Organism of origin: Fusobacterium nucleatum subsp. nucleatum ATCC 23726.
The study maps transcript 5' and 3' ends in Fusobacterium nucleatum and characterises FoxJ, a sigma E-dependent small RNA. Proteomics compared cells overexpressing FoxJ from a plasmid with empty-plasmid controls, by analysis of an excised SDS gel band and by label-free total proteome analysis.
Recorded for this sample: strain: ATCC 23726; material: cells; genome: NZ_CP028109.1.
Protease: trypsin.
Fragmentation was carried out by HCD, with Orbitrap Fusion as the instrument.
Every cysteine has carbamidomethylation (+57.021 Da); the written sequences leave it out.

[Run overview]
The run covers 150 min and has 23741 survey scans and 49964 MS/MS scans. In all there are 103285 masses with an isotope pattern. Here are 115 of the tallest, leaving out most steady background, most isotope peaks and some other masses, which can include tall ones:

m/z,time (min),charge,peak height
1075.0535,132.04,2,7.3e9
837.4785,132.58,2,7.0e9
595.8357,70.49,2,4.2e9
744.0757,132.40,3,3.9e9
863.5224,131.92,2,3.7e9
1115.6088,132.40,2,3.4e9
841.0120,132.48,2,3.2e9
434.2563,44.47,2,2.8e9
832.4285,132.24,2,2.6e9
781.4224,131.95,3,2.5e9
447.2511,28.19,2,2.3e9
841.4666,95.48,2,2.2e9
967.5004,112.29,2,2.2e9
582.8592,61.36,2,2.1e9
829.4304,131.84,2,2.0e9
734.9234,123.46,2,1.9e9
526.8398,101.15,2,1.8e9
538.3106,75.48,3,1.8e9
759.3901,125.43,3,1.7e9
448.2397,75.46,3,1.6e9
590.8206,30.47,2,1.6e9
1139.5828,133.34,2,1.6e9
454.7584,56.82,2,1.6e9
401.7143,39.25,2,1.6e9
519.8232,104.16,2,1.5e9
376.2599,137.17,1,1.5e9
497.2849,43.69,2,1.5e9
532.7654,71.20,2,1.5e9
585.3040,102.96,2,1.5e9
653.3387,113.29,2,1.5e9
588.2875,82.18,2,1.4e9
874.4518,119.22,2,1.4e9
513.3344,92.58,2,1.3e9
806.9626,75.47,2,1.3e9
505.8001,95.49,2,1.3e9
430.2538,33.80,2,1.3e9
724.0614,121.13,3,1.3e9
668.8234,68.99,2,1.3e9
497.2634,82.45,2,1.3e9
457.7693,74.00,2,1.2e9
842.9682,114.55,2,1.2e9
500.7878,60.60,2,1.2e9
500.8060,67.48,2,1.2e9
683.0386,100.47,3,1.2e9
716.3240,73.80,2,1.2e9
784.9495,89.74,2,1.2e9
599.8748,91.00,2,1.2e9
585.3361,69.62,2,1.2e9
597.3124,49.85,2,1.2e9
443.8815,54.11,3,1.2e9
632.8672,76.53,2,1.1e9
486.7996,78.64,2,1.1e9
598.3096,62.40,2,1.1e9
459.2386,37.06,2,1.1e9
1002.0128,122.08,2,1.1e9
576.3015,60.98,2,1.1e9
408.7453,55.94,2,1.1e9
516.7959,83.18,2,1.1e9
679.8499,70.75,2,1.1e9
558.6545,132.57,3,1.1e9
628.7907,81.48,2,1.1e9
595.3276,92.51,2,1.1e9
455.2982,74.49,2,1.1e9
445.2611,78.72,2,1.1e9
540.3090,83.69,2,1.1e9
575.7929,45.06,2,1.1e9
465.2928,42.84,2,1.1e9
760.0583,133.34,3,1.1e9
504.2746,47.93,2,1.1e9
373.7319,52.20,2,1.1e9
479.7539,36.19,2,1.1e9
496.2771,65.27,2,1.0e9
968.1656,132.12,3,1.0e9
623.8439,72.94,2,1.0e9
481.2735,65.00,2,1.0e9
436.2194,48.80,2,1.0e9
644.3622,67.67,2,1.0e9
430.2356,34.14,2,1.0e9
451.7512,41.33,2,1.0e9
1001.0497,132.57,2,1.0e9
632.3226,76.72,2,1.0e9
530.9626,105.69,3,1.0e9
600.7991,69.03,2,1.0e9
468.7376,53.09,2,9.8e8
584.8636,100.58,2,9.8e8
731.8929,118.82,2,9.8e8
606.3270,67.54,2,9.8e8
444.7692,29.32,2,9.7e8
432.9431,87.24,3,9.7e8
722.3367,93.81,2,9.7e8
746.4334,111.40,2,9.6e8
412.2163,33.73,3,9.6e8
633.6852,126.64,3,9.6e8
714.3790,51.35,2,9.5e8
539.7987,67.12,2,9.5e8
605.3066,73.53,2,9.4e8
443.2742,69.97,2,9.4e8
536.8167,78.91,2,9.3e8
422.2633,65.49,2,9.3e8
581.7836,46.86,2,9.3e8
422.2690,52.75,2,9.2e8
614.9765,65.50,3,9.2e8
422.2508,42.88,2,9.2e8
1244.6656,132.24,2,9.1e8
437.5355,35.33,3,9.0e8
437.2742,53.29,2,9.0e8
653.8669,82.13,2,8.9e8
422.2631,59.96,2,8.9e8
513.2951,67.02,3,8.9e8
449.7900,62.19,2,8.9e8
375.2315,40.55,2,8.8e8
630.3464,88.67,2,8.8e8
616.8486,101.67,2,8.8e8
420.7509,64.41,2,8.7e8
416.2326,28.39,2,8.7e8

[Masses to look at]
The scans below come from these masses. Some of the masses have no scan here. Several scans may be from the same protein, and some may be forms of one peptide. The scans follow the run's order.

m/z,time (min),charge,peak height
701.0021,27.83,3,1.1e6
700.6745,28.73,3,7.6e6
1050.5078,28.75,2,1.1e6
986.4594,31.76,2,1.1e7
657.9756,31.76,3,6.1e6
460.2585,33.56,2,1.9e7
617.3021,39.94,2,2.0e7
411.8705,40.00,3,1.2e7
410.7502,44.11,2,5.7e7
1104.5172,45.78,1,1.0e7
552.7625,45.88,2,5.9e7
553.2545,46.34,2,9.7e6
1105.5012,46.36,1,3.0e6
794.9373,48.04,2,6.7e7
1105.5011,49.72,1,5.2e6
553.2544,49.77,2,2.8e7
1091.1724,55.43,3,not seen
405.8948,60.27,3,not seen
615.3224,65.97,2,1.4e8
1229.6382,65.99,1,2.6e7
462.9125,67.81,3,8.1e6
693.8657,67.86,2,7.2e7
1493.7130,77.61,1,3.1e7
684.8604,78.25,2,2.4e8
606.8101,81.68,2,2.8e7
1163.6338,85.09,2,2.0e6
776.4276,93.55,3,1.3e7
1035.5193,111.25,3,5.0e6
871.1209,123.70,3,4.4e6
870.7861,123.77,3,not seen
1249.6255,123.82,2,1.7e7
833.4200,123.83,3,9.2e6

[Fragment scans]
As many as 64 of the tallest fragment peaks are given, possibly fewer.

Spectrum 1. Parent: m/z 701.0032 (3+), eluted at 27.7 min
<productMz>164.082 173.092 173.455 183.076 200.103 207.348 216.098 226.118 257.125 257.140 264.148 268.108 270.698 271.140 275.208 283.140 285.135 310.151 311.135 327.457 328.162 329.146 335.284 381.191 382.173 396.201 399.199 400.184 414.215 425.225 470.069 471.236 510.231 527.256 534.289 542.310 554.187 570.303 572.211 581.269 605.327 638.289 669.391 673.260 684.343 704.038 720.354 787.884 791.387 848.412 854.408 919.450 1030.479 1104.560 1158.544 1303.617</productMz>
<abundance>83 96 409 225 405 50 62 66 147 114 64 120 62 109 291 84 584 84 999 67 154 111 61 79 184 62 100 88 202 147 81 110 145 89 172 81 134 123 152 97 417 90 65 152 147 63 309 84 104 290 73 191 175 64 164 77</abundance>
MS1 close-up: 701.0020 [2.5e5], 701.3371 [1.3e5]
Leading candidate: EAQAQAQAQQQAGAN[+0.9840]AGSDKK
Match confidence: firm
Competing matches: none in contention
Source protein: a variant or close relative of Chaperone protein DnaK (dnaK, Q8RH05)
Peak annotations: 275.21: y2, 534.29: y5, 605.33: y6, 720.35: y7, 791.39: y8, 396.20: y8^2, 848.41: y9, 919.45: y10, 1303.62: y13, 329.15: b3, 400.18: b4, 1030.48: y11-17, 1158.54: y12-17, 183.08: b2-18, 311.14: b3-18, 382.17: b4-18, 510.23: b5-18, 581.27: b6-18, 173.09: a2, 200.10: int. AQ, 216.10: int. AGS, 257.13: int. QQ, 271.14: int. AQA, 328.16: int. QAQ, 399.20: int. AQAQ

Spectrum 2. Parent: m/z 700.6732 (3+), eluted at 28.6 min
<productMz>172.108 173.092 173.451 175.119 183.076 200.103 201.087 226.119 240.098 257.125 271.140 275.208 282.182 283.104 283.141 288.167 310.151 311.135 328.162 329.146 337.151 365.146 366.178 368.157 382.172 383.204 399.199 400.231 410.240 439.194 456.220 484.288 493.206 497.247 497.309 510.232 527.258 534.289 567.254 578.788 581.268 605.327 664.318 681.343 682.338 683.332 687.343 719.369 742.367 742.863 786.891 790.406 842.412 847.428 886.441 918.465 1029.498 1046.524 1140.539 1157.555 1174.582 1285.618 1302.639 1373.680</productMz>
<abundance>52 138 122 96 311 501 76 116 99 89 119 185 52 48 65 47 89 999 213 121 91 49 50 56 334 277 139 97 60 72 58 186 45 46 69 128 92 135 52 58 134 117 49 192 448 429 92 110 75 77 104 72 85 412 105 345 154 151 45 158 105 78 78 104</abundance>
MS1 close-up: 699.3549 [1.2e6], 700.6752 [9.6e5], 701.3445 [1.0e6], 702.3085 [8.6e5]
Compared with scan 1, this peptide measures about 0.99 Da lighter. Recurring here: that scan's b3, y2, y5 and y6. Shifted by that mass: scan 1's y7 to 719.37, y8 to 790.41, y9 to 847.43, y10 to 918.47, y13 to 1302.64.
Leading candidate: EAQAQAQAQQQAGANAGSDKK
Match confidence: firm
Competing matches: none in contention
Source protein: a variant or close relative of Chaperone protein DnaK (dnaK, Q8RH05)
Peak annotations: 275.21: y2, 534.29: y5, 605.33: y6, 719.37: y7, 790.41: y8, 847.43: y9, 918.47: y10, 1046.52: y11, 1174.58: y12, 1302.64: y13, 1373.68: y14, 687.34: y14^2, 786.89: y16^2, 886.44: y18^2, 201.09: b2, 329.15: b3, 1029.50: y11-17, 1157.56: y12-17, 578.79: y12-18^2, 1285.62: y13-17, 742.37: y15-18^2, 742.86: y15-17^2, 842.41: y17-17^2, 183.08: b2-18, 311.14: b3-18, 382.17: b4-18, 510.23: b5-18, 581.27: b6-18, 173.09: a2, 172.11: int. AQ-28, 200.10: int. AQ, 257.13: int. QQ, 271.14: int. AQA, 328.16: int. QAQ, 399.20: int. AQAQ, 456.22: int. QAQQ

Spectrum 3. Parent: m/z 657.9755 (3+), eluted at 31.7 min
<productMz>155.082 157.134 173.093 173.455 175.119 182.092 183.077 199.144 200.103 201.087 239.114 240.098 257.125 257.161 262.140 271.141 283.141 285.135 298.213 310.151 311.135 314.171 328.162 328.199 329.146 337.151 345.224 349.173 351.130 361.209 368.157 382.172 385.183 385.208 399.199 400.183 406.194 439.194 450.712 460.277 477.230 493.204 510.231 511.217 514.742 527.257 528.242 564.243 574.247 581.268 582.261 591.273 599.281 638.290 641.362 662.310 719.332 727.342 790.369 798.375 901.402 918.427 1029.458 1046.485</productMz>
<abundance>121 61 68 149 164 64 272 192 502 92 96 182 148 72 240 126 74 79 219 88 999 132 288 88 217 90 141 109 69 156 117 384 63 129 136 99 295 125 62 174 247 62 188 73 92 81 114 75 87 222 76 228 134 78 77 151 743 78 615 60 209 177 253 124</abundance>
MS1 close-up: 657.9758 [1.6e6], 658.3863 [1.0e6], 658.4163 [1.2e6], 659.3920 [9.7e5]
Against scan 2, this peptide measures about 128.09 Da lighter. Recurring here: that scan's b2 and b3. Shifted by that mass: scan 2's y5 to 406.19 (y4 here), y6 to 477.23 (y5 here), y7 to 591.27 (y6 here), y8 to 662.31 (y7 here), y9 to 719.33 (y8 here).
Leading candidate: EAQAQAQAQQQAGANAGSDK
Match confidence: firm
Competing matches: none in contention
Source protein: a variant or close relative of Chaperone protein DnaK (dnaK, Q8RH05)
Peak annotations: 262.14: y2, 349.17: y3, 406.19: y4, 477.23: y5, 591.27: y6, 662.31: y7, 719.33: y8, 790.37: y9, 918.43: y10, 1046.49: y11, 201.09: b2, 329.15: b3, 400.18: b4, 528.24: b5, 599.28: b6, 727.34: b7, 798.38: b8, 574.25: y6-17, 901.40: y10-17, 450.71: y10-18^2, 1029.46: y11-17, 514.74: y11-18^2, 183.08: b2-18, 311.14: b3-18, 382.17: b4-18, 510.23: b5-18, 511.22: b5-17, 581.27: b6-18, 173.09: a2, 200.10: int. AQ, 257.13: int. QQ, 271.14: int. AQA, 328.16: int. QAQ, 385.18: int. QQQ, 399.20: int. AQAQ

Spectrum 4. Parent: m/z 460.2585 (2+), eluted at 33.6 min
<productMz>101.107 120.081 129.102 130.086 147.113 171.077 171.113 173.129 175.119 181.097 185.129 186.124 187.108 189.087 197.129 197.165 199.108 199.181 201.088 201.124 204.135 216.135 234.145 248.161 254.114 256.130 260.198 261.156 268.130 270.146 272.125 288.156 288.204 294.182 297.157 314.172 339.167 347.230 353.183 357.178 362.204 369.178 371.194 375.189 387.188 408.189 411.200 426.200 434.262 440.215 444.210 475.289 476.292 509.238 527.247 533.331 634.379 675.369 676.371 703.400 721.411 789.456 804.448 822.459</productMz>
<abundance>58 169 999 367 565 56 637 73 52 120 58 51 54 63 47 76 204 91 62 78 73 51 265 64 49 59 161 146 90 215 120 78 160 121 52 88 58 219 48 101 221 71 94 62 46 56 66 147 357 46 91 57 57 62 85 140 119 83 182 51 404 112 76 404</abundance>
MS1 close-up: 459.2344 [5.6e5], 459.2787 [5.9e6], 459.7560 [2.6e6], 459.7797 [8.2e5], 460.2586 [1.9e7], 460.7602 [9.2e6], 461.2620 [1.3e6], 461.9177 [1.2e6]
Leading candidate: PTSTVSSIK
Match confidence: firm
Competing matches: none in contention
Source protein: Chaperone protein DnaK (dnaK, Q8RH05)
Peak annotations: 147.11: y1, 260.20: y2, 347.23: y3, 434.26: y4, 533.33: y5, 634.38: y6, 721.41: y7, 822.46: y8, 199.11: b2, 387.19: b4, 129.10: y1-18, 130.09: y1-17, 703.40: y7-18, 804.45: y8-18, 181.10: b2-18, 268.13: b3-18, 369.18: b4-18, 171.11: a2, 171.08: int. TS-18, 173.13: int. TV-28, 187.11: int. VS, 189.09: int. TS, 201.12: int. TV, 270.15: int. STV-18, 288.16: int. STV, 375.19: int. STVS, 101.11: imm K

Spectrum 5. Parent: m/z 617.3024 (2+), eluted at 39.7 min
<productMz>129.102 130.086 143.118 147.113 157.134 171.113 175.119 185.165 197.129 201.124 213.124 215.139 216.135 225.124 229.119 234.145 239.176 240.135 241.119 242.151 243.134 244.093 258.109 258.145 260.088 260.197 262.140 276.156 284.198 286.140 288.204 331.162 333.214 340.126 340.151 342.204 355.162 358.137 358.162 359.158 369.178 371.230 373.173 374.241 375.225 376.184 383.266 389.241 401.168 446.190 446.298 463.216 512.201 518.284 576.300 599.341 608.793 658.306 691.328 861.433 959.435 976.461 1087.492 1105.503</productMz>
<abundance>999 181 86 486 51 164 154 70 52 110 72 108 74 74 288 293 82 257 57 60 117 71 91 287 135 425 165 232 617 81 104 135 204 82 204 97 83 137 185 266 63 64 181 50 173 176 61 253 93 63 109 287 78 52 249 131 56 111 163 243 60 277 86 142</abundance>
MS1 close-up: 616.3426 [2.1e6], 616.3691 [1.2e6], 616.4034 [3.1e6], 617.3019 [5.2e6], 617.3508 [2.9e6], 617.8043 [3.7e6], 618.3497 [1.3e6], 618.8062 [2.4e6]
Leading candidate: KEN[+0.9840]GIDLSNDK
Match confidence: firm
Competing matches: none in contention
Source protein: a variant or close relative of Chaperone protein DnaK (dnaK, Q8RH05)
Peak annotations: 147.11: y1, 262.14: y2, 376.18: y3, 463.22: y4, 576.30: y5, 691.33: y6, 861.43: y8, 976.46: y9, 1105.50: y10, 258.15: b2, 373.17: b3, 658.31: b6, 1087.49: b10, 129.10: y1-18, 130.09: y1-17, 359.16: y3-17, 446.19: y4-17, 959.44: y9-17, 240.14: b2-18, 241.12: b2-17, 355.16: b3-18, 608.79: precursor-17^2, 286.14: int. N[+0.9840]GI, 342.20: int. IDL, 401.17: int. N[+0.9840]GID

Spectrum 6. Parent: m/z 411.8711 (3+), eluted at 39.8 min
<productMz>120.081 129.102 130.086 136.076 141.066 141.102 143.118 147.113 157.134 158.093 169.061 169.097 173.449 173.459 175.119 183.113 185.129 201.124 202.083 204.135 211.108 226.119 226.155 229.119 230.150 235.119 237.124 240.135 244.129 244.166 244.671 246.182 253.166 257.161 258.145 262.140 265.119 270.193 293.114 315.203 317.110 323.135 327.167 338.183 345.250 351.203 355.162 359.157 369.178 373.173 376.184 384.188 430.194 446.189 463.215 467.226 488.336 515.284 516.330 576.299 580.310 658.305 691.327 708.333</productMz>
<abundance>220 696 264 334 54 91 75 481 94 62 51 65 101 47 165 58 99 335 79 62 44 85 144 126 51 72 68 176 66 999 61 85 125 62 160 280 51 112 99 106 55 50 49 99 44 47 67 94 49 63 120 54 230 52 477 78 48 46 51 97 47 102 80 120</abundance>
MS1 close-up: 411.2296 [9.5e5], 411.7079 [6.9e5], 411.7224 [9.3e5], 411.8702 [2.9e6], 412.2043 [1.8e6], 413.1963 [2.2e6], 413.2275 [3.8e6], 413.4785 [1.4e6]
Same neutral mass as scan 5, at another charge and at about the same time. Shared peaks include scan 5's b3, b6, y1, y2, y3, y4, y5 and y6.
Leading candidate: KEN[+0.9840]GIDLSNDK
Match confidence: firm
Competing matches: none in contention
Source protein: a variant or close relative of Chaperone protein DnaK (dnaK, Q8RH05)
Peak annotations: 147.11: y1, 262.14: y2, 376.18: y3, 463.22: y4, 576.30: y5, 691.33: y6, 258.15: b2, 373.17: b3, 430.19: b4, 658.31: b6, 129.10: y1-18, 130.09: y1-17, 244.13: y2-18, 359.16: y3-17, 446.19: y4-17, 240.14: b2-18, 355.16: b3-18, 230.15: a2, 317.11: int. SND

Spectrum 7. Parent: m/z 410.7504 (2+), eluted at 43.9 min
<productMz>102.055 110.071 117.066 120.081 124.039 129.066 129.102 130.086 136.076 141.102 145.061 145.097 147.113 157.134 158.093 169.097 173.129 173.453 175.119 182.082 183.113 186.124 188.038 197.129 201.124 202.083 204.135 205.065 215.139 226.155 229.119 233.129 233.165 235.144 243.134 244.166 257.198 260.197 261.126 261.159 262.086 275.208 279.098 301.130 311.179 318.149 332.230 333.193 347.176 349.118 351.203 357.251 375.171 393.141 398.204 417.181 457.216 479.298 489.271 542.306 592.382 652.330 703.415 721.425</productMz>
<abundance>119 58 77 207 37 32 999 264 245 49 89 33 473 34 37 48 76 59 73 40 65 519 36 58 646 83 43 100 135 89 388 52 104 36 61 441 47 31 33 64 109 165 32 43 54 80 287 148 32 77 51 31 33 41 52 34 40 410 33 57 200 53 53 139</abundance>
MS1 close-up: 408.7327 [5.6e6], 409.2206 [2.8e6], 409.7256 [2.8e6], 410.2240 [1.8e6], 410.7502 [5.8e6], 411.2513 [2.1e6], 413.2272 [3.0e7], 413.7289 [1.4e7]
Leading candidate: VEIFGKK
Match confidence: firm
Competing matches: none in contention
Source protein: Chaperone protein DnaK (dnaK, Q8RH05)
Peak annotations: 147.11: y1, 275.21: y2, 332.23: y3, 479.30: y4, 592.38: y5, 721.43: y6, 229.12: b2, 489.27: b4, 129.10: y1-18, 130.09: y1-17, 257.20: y2-18, 703.42: y6-18, 201.12: a2, 333.19: int. FGK, 102.06: imm E, 120.08: imm F

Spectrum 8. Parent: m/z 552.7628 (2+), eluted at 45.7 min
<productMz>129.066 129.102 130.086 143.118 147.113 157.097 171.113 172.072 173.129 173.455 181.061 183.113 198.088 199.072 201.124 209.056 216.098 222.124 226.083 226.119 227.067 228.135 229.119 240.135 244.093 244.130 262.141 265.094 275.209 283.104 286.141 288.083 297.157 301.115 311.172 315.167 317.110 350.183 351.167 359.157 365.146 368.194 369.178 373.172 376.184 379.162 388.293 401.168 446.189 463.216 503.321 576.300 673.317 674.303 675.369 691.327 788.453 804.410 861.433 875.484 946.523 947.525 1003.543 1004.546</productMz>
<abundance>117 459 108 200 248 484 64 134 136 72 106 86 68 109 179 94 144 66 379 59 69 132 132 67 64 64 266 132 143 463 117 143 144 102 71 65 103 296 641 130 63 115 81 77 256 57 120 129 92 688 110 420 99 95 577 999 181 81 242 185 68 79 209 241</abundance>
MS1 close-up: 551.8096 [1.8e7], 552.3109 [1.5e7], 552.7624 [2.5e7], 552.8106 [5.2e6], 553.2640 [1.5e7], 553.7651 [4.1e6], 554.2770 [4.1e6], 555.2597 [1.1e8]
Compared with scan 5, this peptide measures about 129.08 Da lighter. The peaks in common include scan 5's y1, y2, y3, y4, y5, y6 and y8. Shifted by that mass: scan 5's b3 to 244.09 (b2 here).
Leading candidate: ENGIDLSNDK
Match confidence: firm
Competing matches: none in contention
Source protein: a variant or close relative of Chaperone protein DnaK (dnaK, Q8RH05)
Peak annotations: 147.11: y1, 262.14: y2, 376.18: y3, 463.22: y4, 576.30: y5, 691.33: y6, 804.41: y7, 861.43: y8, 244.09: b2, 301.12: b3, 129.10: y1-18, 130.09: y1-17, 244.13: y2-18, 359.16: y3-17, 446.19: y4-17, 673.32: y6-18, 674.30: y6-17, 226.08: b2-18, 227.07: b2-17, 283.10: b3-18, 216.10: a2, 143.12: int. GI-28, 171.11: int. GI, 172.07: int. NG, 173.13: int. LS-28, 183.11: int. LS-18, 201.12: int. LS, 229.12: int. ID, 286.14: int. GID, 317.11: int. SND
Likely co-fragmented peptide: VGASIGDDLKK [z=2] - 157.10: b2, 228.14: b3, 275.21: y2, 315.17: b4, 388.29: y3, 503.32: y4, 675.37: y6, 788.45: y7, 875.48: y8, 946.52: y9, 1003.54: y10

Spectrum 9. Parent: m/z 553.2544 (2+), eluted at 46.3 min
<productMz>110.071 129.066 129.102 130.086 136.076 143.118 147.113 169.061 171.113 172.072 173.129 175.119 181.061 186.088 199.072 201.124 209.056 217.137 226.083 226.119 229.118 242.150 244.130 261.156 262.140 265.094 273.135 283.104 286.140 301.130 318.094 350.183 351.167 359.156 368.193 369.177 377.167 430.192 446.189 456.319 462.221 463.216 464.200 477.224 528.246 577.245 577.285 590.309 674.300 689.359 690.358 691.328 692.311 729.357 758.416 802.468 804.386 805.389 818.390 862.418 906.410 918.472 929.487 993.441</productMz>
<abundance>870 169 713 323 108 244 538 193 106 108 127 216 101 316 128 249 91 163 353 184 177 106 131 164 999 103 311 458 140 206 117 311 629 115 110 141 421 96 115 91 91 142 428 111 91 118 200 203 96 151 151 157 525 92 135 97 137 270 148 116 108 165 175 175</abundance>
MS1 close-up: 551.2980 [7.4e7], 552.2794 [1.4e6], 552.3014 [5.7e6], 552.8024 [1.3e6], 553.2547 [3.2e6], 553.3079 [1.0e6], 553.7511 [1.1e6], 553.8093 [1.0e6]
Relative to scan 8, the neutral mass is about 0.98 Da heavier. Shared peaks include that scan's y1 and y2. Shifted by that mass: scan 8's y3 to 377.17, y4 to 464.20, y5 to 577.29, y6 to 692.31, y7 to 805.39.
Leading candidate: ENGIDLSN[+0.9840]DK
Match confidence: firm
Competing matches: none in contention
Source protein: a variant or close relative of Chaperone protein DnaK (dnaK, Q8RH05)
Peak annotations: 147.11: y1, 262.14: y2, 377.17: y3, 464.20: y4, 577.29: y5, 692.31: y6, 805.39: y7, 862.42: y8, 129.10: y1-18, 130.09: y1-17, 244.13: y2-18, 359.16: y3-18, 446.19: y4-18, 674.30: y6-18, 226.08: b2-18, 283.10: b3-18, 286.14: int. GID, 318.09: int. SN[+0.9840]D

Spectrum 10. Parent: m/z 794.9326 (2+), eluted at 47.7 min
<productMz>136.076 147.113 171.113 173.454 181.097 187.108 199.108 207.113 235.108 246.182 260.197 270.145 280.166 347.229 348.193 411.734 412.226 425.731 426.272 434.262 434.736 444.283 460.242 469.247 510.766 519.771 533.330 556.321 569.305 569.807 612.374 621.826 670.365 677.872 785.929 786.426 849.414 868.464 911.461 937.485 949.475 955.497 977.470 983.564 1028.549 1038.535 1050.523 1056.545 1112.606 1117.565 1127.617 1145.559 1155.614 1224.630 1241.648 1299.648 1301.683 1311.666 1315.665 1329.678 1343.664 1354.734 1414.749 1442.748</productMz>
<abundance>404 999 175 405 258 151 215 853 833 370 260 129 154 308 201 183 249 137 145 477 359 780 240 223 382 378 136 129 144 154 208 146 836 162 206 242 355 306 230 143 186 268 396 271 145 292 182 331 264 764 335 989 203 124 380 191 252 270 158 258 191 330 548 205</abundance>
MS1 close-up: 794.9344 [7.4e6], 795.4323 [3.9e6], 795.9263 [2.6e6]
Against scan 4, this peptide measures about 669.35 Da heavier. The peaks in common include scan 4's y1, y2, y3, y4 and y5. Shifted by that mass: that scan's b2 to 868.46 (b8 here), b4 to 1056.55 (b10 here).
Leading candidate: RQAVTNPTSTVSSIK
Match confidence: good
Competing matches: none in contention
Source protein: Chaperone protein DnaK (dnaK, Q8RH05)
Peak annotations: 147.11: y1, 260.20: y2, 347.23: y3, 434.26: y4, 533.33: y5, 411.73: y8^2, 556.32: b5, 670.37: b6, 868.46: b8, 434.74: b8^2, 955.50: b9, 1056.55: b10, 1155.61: b11, 621.83: b12^2, 1329.68: b13, 1414.75: y14-18, 425.73: b8-18^2, 937.49: b9-18, 469.25: b9-18^2, 1038.54: b10-18, 519.77: b10-18^2, 569.31: b11-18^2, 1224.63: b12-18, 1311.67: b13-18, 1028.55: a10, 1127.62: a11, 1301.68: a13, 785.93: precursor-18^2, 786.43: precursor-17^2, 171.11: int. AV, 181.10: int. PT-18, 187.11: int. VS, 199.11: int. PT, 569.81: b11-18^2 isotope
Likely co-fragmented peptide: AYLEESRQPAPTVK [z=2] - 235.11: b2, 246.18: y2, 348.19: b3, 444.28: y4, 612.37: y6, 849.41: b7, 977.47: b8, 983.56: y9, 1112.61: y10, 1145.56: b10, 1241.65: y11, 1343.66: b12, 1354.73: y12

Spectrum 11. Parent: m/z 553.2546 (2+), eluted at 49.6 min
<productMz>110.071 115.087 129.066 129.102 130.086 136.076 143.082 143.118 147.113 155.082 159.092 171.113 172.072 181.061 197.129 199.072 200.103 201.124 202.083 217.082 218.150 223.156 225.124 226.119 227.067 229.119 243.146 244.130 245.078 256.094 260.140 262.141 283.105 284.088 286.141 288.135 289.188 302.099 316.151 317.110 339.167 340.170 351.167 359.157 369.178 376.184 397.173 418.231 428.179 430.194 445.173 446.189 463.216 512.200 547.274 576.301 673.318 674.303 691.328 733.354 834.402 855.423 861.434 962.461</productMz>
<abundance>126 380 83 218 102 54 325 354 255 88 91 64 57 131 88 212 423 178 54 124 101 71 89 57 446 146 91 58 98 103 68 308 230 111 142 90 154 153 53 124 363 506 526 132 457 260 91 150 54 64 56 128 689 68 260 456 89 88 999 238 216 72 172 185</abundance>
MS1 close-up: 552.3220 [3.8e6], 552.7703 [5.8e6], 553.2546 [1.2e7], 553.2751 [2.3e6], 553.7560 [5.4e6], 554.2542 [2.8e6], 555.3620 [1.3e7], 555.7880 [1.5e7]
Relative to scan 8, the neutral mass is about 0.98 Da heavier. Shared peaks include scan 8's y1, y2, y3, y4, y5, y6 and y8. Shifted by that mass: scan 8's b2 to 245.08, b3 to 302.10.
Leading candidate: EN[+0.9840]GIDLSNDK
Match confidence: firm
Competing matches: none in contention
Source protein: a variant or close relative of Chaperone protein DnaK (dnaK, Q8RH05)
Peak annotations: 147.11: y1, 262.14: y2, 376.18: y3, 463.22: y4, 576.30: y5, 691.33: y6, 861.43: y8, 245.08: b2, 302.10: b3, 129.10: y1-18, 130.09: y1-17, 244.13: y2-18, 359.16: y3-17, 446.19: y4-17, 673.32: y6-18, 674.30: y6-17, 227.07: b2-18, 284.09: b3-18, 397.17: b4-18, 512.20: b5-18, 217.08: a2, 286.14: int. N[+0.9840]GI, 316.15: int. DLS, 317.11: int. SND, 430.19: int. DLSN

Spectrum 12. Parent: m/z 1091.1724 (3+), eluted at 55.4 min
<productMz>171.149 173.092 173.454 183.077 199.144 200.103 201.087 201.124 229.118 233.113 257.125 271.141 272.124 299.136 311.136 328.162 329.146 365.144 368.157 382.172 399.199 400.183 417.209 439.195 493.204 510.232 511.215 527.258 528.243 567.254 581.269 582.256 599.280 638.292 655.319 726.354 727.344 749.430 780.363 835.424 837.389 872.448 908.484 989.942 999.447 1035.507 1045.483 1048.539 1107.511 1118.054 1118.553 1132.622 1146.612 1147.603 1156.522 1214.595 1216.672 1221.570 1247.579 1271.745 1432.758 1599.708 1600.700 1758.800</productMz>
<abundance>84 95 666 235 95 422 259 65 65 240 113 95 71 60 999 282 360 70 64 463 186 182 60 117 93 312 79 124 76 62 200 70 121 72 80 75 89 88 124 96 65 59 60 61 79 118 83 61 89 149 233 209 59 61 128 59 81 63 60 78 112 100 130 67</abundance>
Against scan 3, this peptide measures about 1299.59 Da heavier. Shared peaks include scan 3's b2, b3, b4, b5, b6 and b7.
Leading candidate: EAQAQAQAQQQAGANAGSDKKDEDVAEAEVVD
Match confidence: good
Competing matches: none in contention
Source protein: a variant or close relative of Chaperone protein DnaK (dnaK, Q8RH05)
Peak annotations: 233.11: y2, 1045.48: y21^2, 201.09: b2, 329.15: b3, 400.18: b4, 528.24: b5, 599.28: b6, 727.34: b7, 1758.80: y17-18, 183.08: b2-18, 311.14: b3-18, 382.17: b4-18, 510.23: b5-18, 511.22: b5-17, 581.27: b6-18, 582.26: b6-17, 780.36: b8-18, 173.09: a2, 171.15: int. VV-28, 199.14: int. VV, 200.10: int. AQ, 201.12: int. EV-28, 229.12: int. EV, 257.13: int. QQ, 271.14: int. AQA, 272.12: int. AEA, 328.16: int. QAQ, 399.20: int. AQAQ

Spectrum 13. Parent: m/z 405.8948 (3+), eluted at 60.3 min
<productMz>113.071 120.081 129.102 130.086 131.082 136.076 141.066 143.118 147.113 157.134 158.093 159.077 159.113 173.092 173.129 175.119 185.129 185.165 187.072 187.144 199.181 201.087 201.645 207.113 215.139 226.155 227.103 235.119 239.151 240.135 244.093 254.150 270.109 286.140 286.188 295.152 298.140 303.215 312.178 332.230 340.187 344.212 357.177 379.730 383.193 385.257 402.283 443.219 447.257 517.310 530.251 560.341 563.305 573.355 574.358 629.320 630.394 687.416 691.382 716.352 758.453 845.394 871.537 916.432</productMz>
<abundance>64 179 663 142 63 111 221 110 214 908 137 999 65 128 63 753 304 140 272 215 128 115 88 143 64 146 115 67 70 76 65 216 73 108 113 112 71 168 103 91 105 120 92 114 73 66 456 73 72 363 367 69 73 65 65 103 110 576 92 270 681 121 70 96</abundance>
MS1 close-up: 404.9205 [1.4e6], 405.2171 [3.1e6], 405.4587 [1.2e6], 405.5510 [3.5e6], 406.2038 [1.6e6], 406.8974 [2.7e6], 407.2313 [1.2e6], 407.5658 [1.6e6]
Leading candidate: DAGTIAGLDVKR
Match confidence: firm
Competing matches: none in contention
Source protein: Chaperone protein DnaK (dnaK, Q8RH05)
Peak annotations: 175.12: y1, 303.22: y2, 402.28: y3, 201.65: y3^2, 517.31: y4, 630.39: y5, 687.42: y6, 344.21: y6^2, 758.45: y7, 379.73: y7^2, 871.54: y8, 187.07: b2, 244.09: b3, 158.09: y1-17, 286.19: y2-17, 385.26: y3-17, 159.08: a2, 157.13: int. IA-28, 185.13: int. IA, 187.14: int. TI-28, 215.14: int. TI, 286.14: int. GLD, 357.18: int. AGLD

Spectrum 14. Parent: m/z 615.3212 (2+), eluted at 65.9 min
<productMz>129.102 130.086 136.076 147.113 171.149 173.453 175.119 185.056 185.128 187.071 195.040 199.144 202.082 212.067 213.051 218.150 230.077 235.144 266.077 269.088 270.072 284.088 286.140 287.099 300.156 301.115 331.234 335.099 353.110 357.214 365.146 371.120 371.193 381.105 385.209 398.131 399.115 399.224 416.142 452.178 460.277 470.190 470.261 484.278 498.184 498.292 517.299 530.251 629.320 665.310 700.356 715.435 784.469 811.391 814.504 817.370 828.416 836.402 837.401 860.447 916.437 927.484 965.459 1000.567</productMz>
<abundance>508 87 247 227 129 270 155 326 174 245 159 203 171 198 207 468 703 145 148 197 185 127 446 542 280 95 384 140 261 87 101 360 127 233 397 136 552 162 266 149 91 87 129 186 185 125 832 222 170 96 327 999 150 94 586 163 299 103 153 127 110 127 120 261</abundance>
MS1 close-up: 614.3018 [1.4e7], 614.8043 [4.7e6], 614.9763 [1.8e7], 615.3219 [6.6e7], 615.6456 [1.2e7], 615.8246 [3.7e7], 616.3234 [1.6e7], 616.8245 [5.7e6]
Leading candidate: DNGEVVVGEIAK
Match confidence: firm
Competing matches: none in contention
Source protein: Chaperone protein DnaK (dnaK, Q8RH05)
Peak annotations: 147.11: y1, 218.15: y2, 331.23: y3, 460.28: y4, 517.30: y5, 715.44: y7, 814.50: y8, 1000.57: y10, 230.08: b2, 287.10: b3, 416.14: b4, 129.10: y1-18, 130.09: y1-17, 212.07: b2-18, 213.05: b2-17, 269.09: b3-18, 270.07: b3-17, 398.13: b4-18, 399.12: b4-17, 498.18: b5-17, 202.08: a2, 171.15: int. VV-28, 185.13: int. IA, 187.07: int. GE, 199.14: int. VV, 286.14: int. GEV, 300.16: int. GEI, 301.12: int. NGE, 371.19: int. GEIA, 385.21: int. GEVV, 399.22: int. VGEI
Likely co-fragmented peptide: TKGEAGTGDVVQAVSHMR [z=3] - 175.12: y1, 530.25: y4, 629.32: y5, 700.36: y6, 817.37: b9, 828.42: y7, 916.44: b10, 927.48: y8

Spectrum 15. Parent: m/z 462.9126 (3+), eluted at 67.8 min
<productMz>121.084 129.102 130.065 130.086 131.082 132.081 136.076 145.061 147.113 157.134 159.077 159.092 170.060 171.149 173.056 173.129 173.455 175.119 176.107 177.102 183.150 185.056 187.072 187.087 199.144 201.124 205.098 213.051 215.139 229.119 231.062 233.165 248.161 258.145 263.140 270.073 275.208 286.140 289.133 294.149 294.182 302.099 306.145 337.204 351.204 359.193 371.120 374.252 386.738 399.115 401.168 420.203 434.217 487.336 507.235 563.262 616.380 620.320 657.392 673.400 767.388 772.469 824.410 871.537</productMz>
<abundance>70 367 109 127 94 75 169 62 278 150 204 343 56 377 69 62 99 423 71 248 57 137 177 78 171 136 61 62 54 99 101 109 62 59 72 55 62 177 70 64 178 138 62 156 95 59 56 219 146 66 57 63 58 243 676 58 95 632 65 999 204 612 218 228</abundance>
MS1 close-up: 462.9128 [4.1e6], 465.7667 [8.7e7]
Leading candidate: DN[+0.9840]GEVVVGEIAKR
Match confidence: firm
Competing matches: none in contention
Source protein: Chaperone protein DnaK (dnaK, Q8RH05)
Peak annotations: 175.12: y1, 374.25: y3, 487.34: y4, 616.38: y5, 673.40: y6, 337.20: y6^2, 772.47: y7, 386.74: y7^2, 871.54: y8, 231.06: b2, 213.05: b2-18, 270.07: b3-18, 399.12: b4-18, 286.14: int. GEV, 302.10: int. N[+0.9840]GE, 401.17: int. N[+0.9840]GEV

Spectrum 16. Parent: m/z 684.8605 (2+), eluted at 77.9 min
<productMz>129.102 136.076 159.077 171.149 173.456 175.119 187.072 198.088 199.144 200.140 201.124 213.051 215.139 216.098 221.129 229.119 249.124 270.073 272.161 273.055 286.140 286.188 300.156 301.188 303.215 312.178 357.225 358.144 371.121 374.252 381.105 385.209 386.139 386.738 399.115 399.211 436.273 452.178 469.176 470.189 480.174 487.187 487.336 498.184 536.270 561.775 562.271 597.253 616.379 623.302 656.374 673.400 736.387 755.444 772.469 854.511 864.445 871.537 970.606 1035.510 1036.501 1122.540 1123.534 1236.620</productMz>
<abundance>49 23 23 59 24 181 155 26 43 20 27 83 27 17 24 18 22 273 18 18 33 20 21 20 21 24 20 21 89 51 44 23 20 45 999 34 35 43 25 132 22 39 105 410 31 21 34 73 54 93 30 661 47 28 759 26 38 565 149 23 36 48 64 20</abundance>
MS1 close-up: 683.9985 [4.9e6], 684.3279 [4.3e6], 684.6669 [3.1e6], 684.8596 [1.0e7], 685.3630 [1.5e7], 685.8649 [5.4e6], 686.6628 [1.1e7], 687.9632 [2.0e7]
Compared with scan 15, the neutral mass is about 18.01 Da lighter. Recurring here: scan 15's y1, y3, y4, y5, y6, y7, y7^2 and y8. Shifted by that mass: that scan's b2 to 213.05.
Leading candidate: DN[-17.0265]GEVVVGEIAKR
Match confidence: fair
Competing matches: none in contention
Source protein: Chaperone protein DnaK (dnaK, Q8RH05), if the peptide is right
Peak annotations: 175.12: y1, 303.22: y2, 374.25: y3, 487.34: y4, 616.38: y5, 673.40: y6, 772.47: y7, 386.74: y7^2, 871.54: y8, 436.27: y8^2, 970.61: y9, 213.05: b2, 270.07: b3, 399.12: b4, 498.18: b5, 597.25: b6, 286.19: y2-17, 357.23: y3-17, 656.37: y6-17, 755.44: y7-17, 854.51: y8-17, 381.11: b4-18, 480.17: b5-18, 371.12: a4, 470.19: a5, 159.08: int. GE-28, 171.15: int. VV-28, 187.07: int. GE, 199.14: int. VV, 200.14: int. AK, 201.12: int. EV-28, 229.12: int. EV, 286.14: int. GEV, 300.16: int. GEI, 385.21: int. GEVV

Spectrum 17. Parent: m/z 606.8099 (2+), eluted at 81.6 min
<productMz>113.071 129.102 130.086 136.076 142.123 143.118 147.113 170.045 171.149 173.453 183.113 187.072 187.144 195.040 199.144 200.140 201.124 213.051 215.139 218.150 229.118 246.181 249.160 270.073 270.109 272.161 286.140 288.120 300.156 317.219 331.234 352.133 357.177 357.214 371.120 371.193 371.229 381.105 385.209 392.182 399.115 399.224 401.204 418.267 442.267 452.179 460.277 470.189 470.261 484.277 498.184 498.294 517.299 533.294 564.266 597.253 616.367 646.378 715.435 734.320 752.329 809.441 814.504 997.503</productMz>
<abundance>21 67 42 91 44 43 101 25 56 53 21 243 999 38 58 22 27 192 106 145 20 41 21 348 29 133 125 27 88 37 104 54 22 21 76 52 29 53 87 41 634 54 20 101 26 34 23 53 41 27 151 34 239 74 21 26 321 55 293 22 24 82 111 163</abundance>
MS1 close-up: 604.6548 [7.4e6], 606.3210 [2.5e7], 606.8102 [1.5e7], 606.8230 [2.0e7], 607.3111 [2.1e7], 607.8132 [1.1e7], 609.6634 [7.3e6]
Compared with scan 14, the neutral mass is about 17.02 Da lighter. Shared peaks include scan 14's y1, y2, y3, y4, y5, y7 and y8. Shifted by that mass: that scan's b2 to 213.05, b3 to 270.07, b4 to 399.12.
Leading candidate: DN[-17.0265]GEVVVGEIAK
Match confidence: fair
Competing matches: none in contention
Source protein: Chaperone protein DnaK (dnaK, Q8RH05), if the peptide is right
Peak annotations: 147.11: y1, 218.15: y2, 331.23: y3, 460.28: y4, 517.30: y5, 616.37: y6, 715.44: y7, 814.50: y8, 213.05: b2, 270.07: b3, 399.12: b4, 498.18: b5, 597.25: b6, 129.10: y1-18, 130.09: y1-17, 200.14: y2-18, 201.12: y2-17, 442.27: y4-18, 195.04: b2-18, 381.11: b4-18, 371.12: a4, 470.19: a5, 171.15: int. VV-28, 187.07: int. GE, 199.14: int. VV, 229.12: int. EV, 286.14: int. GEV, 300.16: int. GEI, 371.19: int. GEIA, 385.21: int. GEVV, 399.22: int. VGEI

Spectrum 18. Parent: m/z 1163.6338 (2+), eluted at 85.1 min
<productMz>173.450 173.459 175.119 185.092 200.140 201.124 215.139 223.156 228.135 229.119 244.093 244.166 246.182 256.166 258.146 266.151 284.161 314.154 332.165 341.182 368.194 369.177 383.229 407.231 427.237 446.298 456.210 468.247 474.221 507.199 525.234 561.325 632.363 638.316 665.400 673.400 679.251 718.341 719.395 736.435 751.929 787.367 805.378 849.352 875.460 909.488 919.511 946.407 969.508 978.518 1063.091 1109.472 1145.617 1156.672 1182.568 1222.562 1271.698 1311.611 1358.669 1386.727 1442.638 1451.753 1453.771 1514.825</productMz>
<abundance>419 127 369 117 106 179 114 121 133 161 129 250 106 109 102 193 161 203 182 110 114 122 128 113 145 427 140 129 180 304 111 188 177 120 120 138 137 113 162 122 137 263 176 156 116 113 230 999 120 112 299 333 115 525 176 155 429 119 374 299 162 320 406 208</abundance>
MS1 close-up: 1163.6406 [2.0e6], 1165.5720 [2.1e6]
Leading candidate: TTPSVVNIKDN[+0.9840]GEVVVGEIAKR
Match confidence: good
Competing matches: none in contention
Source protein: Chaperone protein DnaK (dnaK, Q8RH05)
Peak annotations: 175.12: y1, 673.40: y6, 1156.67: y11, 1271.70: y12, 1386.73: y13, 1514.83: y14, 185.09: b2-18, 369.18: b4-18, 468.25: b5-18

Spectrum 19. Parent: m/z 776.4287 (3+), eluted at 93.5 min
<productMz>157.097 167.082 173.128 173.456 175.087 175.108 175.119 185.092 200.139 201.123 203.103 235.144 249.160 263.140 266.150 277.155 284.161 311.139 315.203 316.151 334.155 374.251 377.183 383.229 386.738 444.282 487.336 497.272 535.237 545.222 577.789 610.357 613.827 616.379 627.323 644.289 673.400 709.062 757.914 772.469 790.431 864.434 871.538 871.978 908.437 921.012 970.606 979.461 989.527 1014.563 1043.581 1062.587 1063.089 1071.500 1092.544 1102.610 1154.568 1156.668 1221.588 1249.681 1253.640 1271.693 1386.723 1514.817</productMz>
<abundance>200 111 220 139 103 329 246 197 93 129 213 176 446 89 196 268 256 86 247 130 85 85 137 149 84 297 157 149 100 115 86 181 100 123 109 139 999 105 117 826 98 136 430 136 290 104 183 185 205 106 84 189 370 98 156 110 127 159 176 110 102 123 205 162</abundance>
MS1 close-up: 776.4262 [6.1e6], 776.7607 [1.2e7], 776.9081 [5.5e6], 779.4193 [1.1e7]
Leading candidate: TTPSVVNIKDN[+0.9840]GEVVVGEIAKR isolated at M+1
Match confidence: good
Competing matches: none in contention
Source protein: Chaperone protein DnaK (dnaK, Q8RH05)
Peak annotations: 175.12: y1, 374.25: y3, 487.34: y4, 616.38: y5, 673.40: y6, 772.47: y7, 386.74: y7^2, 871.54: y8, 970.61: y9, 1156.67: y11, 1271.69: y12, 1386.72: y13, 1514.82: y14, 757.91: y14^2, 921.01: y17^2, 1062.59: y20^2, 203.10: b2, 185.09: b2-18, 175.11: a2, 157.10: int. VG, 200.14: int. AK, 266.15: int. PSV-18, 284.16: int. PSV, 383.23: int. PSVV, 497.27: int. PSVVN, 610.36: int. PSVVNI, 1063.09: y20^2 isotope

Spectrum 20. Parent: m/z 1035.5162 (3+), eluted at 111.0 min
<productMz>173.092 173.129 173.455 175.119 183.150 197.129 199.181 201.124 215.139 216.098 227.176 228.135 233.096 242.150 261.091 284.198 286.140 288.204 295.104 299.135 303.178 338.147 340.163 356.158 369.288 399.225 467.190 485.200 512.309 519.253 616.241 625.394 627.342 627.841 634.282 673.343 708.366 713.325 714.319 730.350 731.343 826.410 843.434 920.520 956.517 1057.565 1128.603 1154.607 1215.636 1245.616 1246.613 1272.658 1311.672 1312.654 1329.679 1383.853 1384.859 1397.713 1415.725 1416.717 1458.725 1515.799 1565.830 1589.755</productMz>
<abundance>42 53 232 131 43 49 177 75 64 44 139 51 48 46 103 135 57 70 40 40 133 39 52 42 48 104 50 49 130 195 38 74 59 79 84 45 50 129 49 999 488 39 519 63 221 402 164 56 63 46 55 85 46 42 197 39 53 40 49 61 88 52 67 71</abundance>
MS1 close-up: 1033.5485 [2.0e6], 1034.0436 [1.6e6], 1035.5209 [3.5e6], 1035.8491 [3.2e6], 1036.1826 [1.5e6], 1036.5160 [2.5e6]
Leading candidate: IIGIDLGTTNSCVAVMEGGSATIIPNSEGAR isolated at M+1
Match confidence: good
Competing matches: none in contention
Source protein: Chaperone protein DnaK (dnaK, Q8RH05)
Peak annotations: 175.12: y1, 303.18: y3, 519.25: y5, 730.35: y7, 843.43: y8, 956.52: y9, 1057.57: y10, 1128.60: y11, 1215.64: y12, 1272.66: y13, 1329.68: y14, 1458.73: y15, 1589.76: y16, 227.18: b2, 284.20: b3, 512.31: b5, 625.39: b6, 1245.62: b12, 1415.73: b14, 713.33: y7-17, 826.41: y8-17, 1311.67: y14-18, 1312.65: y14-17, 1397.71: b14-18, 199.18: a2, 173.09: int. AT, 197.13: int. TI-18, 215.14: int. TI, 216.10: int. TN, 233.10: int. ME-28, 261.09: int. ME, 286.14: int. GID, 299.14: int. PNS, 399.23: int. IGID, 485.20: int. PNSEG, 1246.61: b12 isotope, 1416.72: b14 isotope

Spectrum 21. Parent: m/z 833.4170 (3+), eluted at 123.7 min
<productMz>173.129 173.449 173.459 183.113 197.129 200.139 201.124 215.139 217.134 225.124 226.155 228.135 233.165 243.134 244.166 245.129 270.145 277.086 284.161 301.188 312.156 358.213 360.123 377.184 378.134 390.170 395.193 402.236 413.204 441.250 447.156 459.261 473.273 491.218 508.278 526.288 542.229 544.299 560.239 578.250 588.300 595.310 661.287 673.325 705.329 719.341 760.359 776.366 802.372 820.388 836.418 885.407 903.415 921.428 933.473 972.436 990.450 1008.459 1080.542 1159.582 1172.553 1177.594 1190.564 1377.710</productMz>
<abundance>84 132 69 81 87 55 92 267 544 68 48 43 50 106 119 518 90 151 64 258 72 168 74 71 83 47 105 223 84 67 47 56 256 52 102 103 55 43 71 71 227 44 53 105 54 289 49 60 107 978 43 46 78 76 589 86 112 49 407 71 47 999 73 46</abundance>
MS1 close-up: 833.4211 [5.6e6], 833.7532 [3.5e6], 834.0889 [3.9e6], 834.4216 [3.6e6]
Leading candidate: ELSTLM[+15.9949]ETSISLPFITMDATGPK
Match confidence: firm
Competing matches: none in contention
Source protein: Chaperone protein DnaK (dnaK, Q8RH05)
Peak annotations: 244.17: y2, 301.19: y3, 402.24: y4, 473.27: y5, 588.30: y6, 719.34: y7, 933.47: y9, 1080.54: y10, 1177.59: y11, 1377.71: y13, 243.13: b2, 544.30: b5, 921.43: b8, 1008.46: b9, 226.16: y2-18, 284.16: y3-17, 228.14: y5-18^2, 1159.58: y11-18, 225.12: b2-18, 312.16: b3-18, 413.20: b4-18, 526.29: b5-18, 673.33: b6-18, 802.37: b7-18, 903.42: b8-18, 990.45: b9-18, 1190.56: b11-18, 215.14: a2, 173.13: int. LS-28, 183.11: int. LS-18, 201.12: int. LS, 217.13: int. PF-28, 245.13: int. PF, 277.09: int. M[+15.9949]E, 358.21: int. LPF, 360.12: int. M[+15.9949]ET-18, 378.13: int. M[+15.9949]ET, 390.17: int. LM[+15.9949]E, 459.26: int. PFIT, 491.22: int. TLM[+15.9949]E, 705.33: int. PFITMD

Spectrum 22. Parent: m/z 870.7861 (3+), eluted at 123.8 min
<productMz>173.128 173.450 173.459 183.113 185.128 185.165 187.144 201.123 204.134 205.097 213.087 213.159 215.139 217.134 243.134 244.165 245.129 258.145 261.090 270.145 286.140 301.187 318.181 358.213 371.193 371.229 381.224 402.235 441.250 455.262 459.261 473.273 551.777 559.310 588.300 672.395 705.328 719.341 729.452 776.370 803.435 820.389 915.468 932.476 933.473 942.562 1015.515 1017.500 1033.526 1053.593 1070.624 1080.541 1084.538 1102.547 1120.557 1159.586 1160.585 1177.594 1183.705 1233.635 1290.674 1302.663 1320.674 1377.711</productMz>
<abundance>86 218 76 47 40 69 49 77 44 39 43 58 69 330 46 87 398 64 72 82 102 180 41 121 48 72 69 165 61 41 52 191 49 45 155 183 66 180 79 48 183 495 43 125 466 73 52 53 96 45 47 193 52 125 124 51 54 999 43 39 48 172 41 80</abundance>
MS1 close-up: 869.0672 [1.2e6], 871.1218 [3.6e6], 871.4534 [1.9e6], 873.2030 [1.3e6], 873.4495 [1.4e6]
Compared with scan 21, the neutral mass is about 112.11 Da heavier. Recurring here: that scan's y4, y5, y6, y7, y9, y10, y11 and y13. Moved by the same mass: that scan's b8 to 1033.53 (b9 here), b9 to 1120.56 (b10 here).
Leading candidate: KELSTLMETSISLPFITMDATGPK
Match confidence: firm
Competing matches: none in contention
Source protein: Chaperone protein DnaK (dnaK, Q8RH05)
Peak annotations: 244.17: y2, 301.19: y3, 402.24: y4, 473.27: y5, 588.30: y6, 719.34: y7, 820.39: y8, 933.47: y9, 1080.54: y10, 1177.59: y11, 1290.67: y12, 1377.71: y13, 258.15: b2, 371.23: b3, 559.31: b5, 672.40: b6, 803.44: b7, 932.48: b8, 1033.53: b9, 1120.56: b10, 1233.64: b11, 1320.67: b12, 455.26: y5-18, 286.14: y6-17^2, 915.47: y9-18, 1159.59: y11-18, 1015.52: b9-18, 1102.55: b10-18, 551.78: b10-18^2, 1302.66: b12-18, 173.13: int. LS-28, 183.11: int. LS-18, 187.14: int. TL-28, 201.12: int. LS, 215.14: int. TL, 217.13: int. PF-28, 243.13: int. EL, 245.13: int. PF, 261.09: int. ME, 358.21: int. LPF, 459.26: int. PFIT, 705.33: int. PFITMD, 1160.59: y11-18 isotope

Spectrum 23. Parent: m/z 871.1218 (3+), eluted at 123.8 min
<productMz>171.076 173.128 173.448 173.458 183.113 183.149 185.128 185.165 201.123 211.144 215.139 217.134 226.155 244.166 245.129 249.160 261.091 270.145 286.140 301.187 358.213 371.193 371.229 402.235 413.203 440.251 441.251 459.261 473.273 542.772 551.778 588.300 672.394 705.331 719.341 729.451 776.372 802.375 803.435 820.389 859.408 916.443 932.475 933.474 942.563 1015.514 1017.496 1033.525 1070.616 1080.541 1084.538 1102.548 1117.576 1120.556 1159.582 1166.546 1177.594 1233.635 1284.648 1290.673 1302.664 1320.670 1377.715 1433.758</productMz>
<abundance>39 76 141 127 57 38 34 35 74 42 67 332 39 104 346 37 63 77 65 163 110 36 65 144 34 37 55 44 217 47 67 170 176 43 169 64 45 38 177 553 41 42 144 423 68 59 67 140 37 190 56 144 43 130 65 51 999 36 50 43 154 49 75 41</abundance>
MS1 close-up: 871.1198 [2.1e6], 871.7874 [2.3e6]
Leading candidate: KELSTLMETSISLPFITMDATGPK isolated at M+1
Match confidence: firm
Competing matches: none in contention
Source protein: Chaperone protein DnaK (dnaK, Q8RH05)
Peak annotations: 244.17: y2, 301.19: y3, 402.24: y4, 473.27: y5, 588.30: y6, 719.34: y7, 820.39: y8, 933.47: y9, 1080.54: y10, 1177.59: y11, 1290.67: y12, 1377.72: y13, 371.23: b3, 672.39: b6, 803.44: b7, 932.48: b8, 1033.53: b9, 1120.56: b10, 1233.64: b11, 1320.67: b12, 1433.76: b13, 226.16: y2-18, 286.14: y6-17^2, 802.38: y8-18, 916.44: y9-17, 1159.58: y11-18, 440.25: b4-18, 1015.51: b9-18, 1102.55: b10-18, 551.78: b10-18^2, 1302.66: b12-18, 173.13: int. LS-28, 183.11: int. LS-18, 183.15: int. LP-28, 201.12: int. LS, 211.14: int. LP, 215.14: int. TL, 217.13: int. PF-28, 245.13: int. PF, 261.09: int. ME, 358.21: int. LPF, 459.26: int. PFIT, 705.33: int. PFITMD

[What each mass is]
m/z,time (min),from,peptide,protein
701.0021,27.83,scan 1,EAQAQAQAQQQAGAN[+0.9840]AGSDKK,a variant or close relative of dnaK
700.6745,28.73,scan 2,EAQAQAQAQQQAGANAGSDKK,a variant or close relative of dnaK
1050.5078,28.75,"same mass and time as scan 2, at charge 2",EAQAQAQAQQQAGANAGSDKK,a variant or close relative of dnaK
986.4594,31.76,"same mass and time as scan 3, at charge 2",EAQAQAQAQQQAGANAGSDK,a variant or close relative of dnaK
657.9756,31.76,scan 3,EAQAQAQAQQQAGANAGSDK,a variant or close relative of dnaK
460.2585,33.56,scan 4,PTSTVSSIK,dnaK
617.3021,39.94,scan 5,KEN[+0.9840]GIDLSNDK,a variant or close relative of dnaK
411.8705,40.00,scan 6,KEN[+0.9840]GIDLSNDK,a variant or close relative of dnaK
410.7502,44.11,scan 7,VEIFGKK,dnaK
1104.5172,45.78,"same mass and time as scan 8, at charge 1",ENGIDLSNDK,a variant or close relative of dnaK
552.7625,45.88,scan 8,ENGIDLSNDK,a variant or close relative of dnaK
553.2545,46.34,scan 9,ENGIDLSN[+0.9840]DK,a variant or close relative of dnaK
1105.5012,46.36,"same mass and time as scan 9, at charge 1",ENGIDLSN[+0.9840]DK,a variant or close relative of dnaK
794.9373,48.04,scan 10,RQAVTNPTSTVSSIK,dnaK
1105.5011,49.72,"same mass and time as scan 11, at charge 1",EN[+0.9840]GIDLSNDK,a variant or close relative of dnaK
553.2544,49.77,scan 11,EN[+0.9840]GIDLSNDK,a variant or close relative of dnaK
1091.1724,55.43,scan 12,EAQAQAQAQQQAGANAGSDKKDEDVAEAEVVD,a variant or close relative of dnaK
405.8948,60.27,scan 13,DAGTIAGLDVKR,dnaK
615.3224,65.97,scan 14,DNGEVVVGEIAK,dnaK
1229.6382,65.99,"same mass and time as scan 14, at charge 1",DNGEVVVGEIAK,dnaK
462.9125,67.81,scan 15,DN[+0.9840]GEVVVGEIAKR,dnaK
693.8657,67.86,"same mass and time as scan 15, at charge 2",DN[+0.9840]GEVVVGEIAKR,dnaK
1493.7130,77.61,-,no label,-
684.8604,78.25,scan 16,DN[-17.0265]GEVVVGEIAKR (uncertain),"dnaK, if the peptide is right"
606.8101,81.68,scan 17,DN[-17.0265]GEVVVGEIAK (uncertain),"dnaK, if the peptide is right"
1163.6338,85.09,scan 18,TTPSVVNIKDN[+0.9840]GEVVVGEIAKR,dnaK
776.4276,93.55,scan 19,TTPSVVNIKDN[+0.9840]GEVVVGEIAKR isolated at M+1,dnaK
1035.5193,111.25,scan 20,IIGIDLGTTNSCVAVMEGGSATIIPNSEGAR isolated at M+1,dnaK
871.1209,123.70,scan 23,KELSTLMETSISLPFITMDATGPK isolated at M+1,dnaK
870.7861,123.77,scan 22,KELSTLMETSISLPFITMDATGPK,dnaK
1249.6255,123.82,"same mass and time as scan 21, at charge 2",ELSTLM[+15.9949]ETSISLPFITMDATGPK,dnaK
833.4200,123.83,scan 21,ELSTLM[+15.9949]ETSISLPFITMDATGPK,dnaK

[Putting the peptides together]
- Scans 1, 2, 3, 4, 5, 6, 7, 8, 9, 10, 11, 12, 13, 14, 15, 18, 19, 20, 21, 22 and 23: 15 peptides of Chaperone protein DnaK (dnaK, Q8RH05) or of its close relatives. Scans 16 and 17 may belong here too.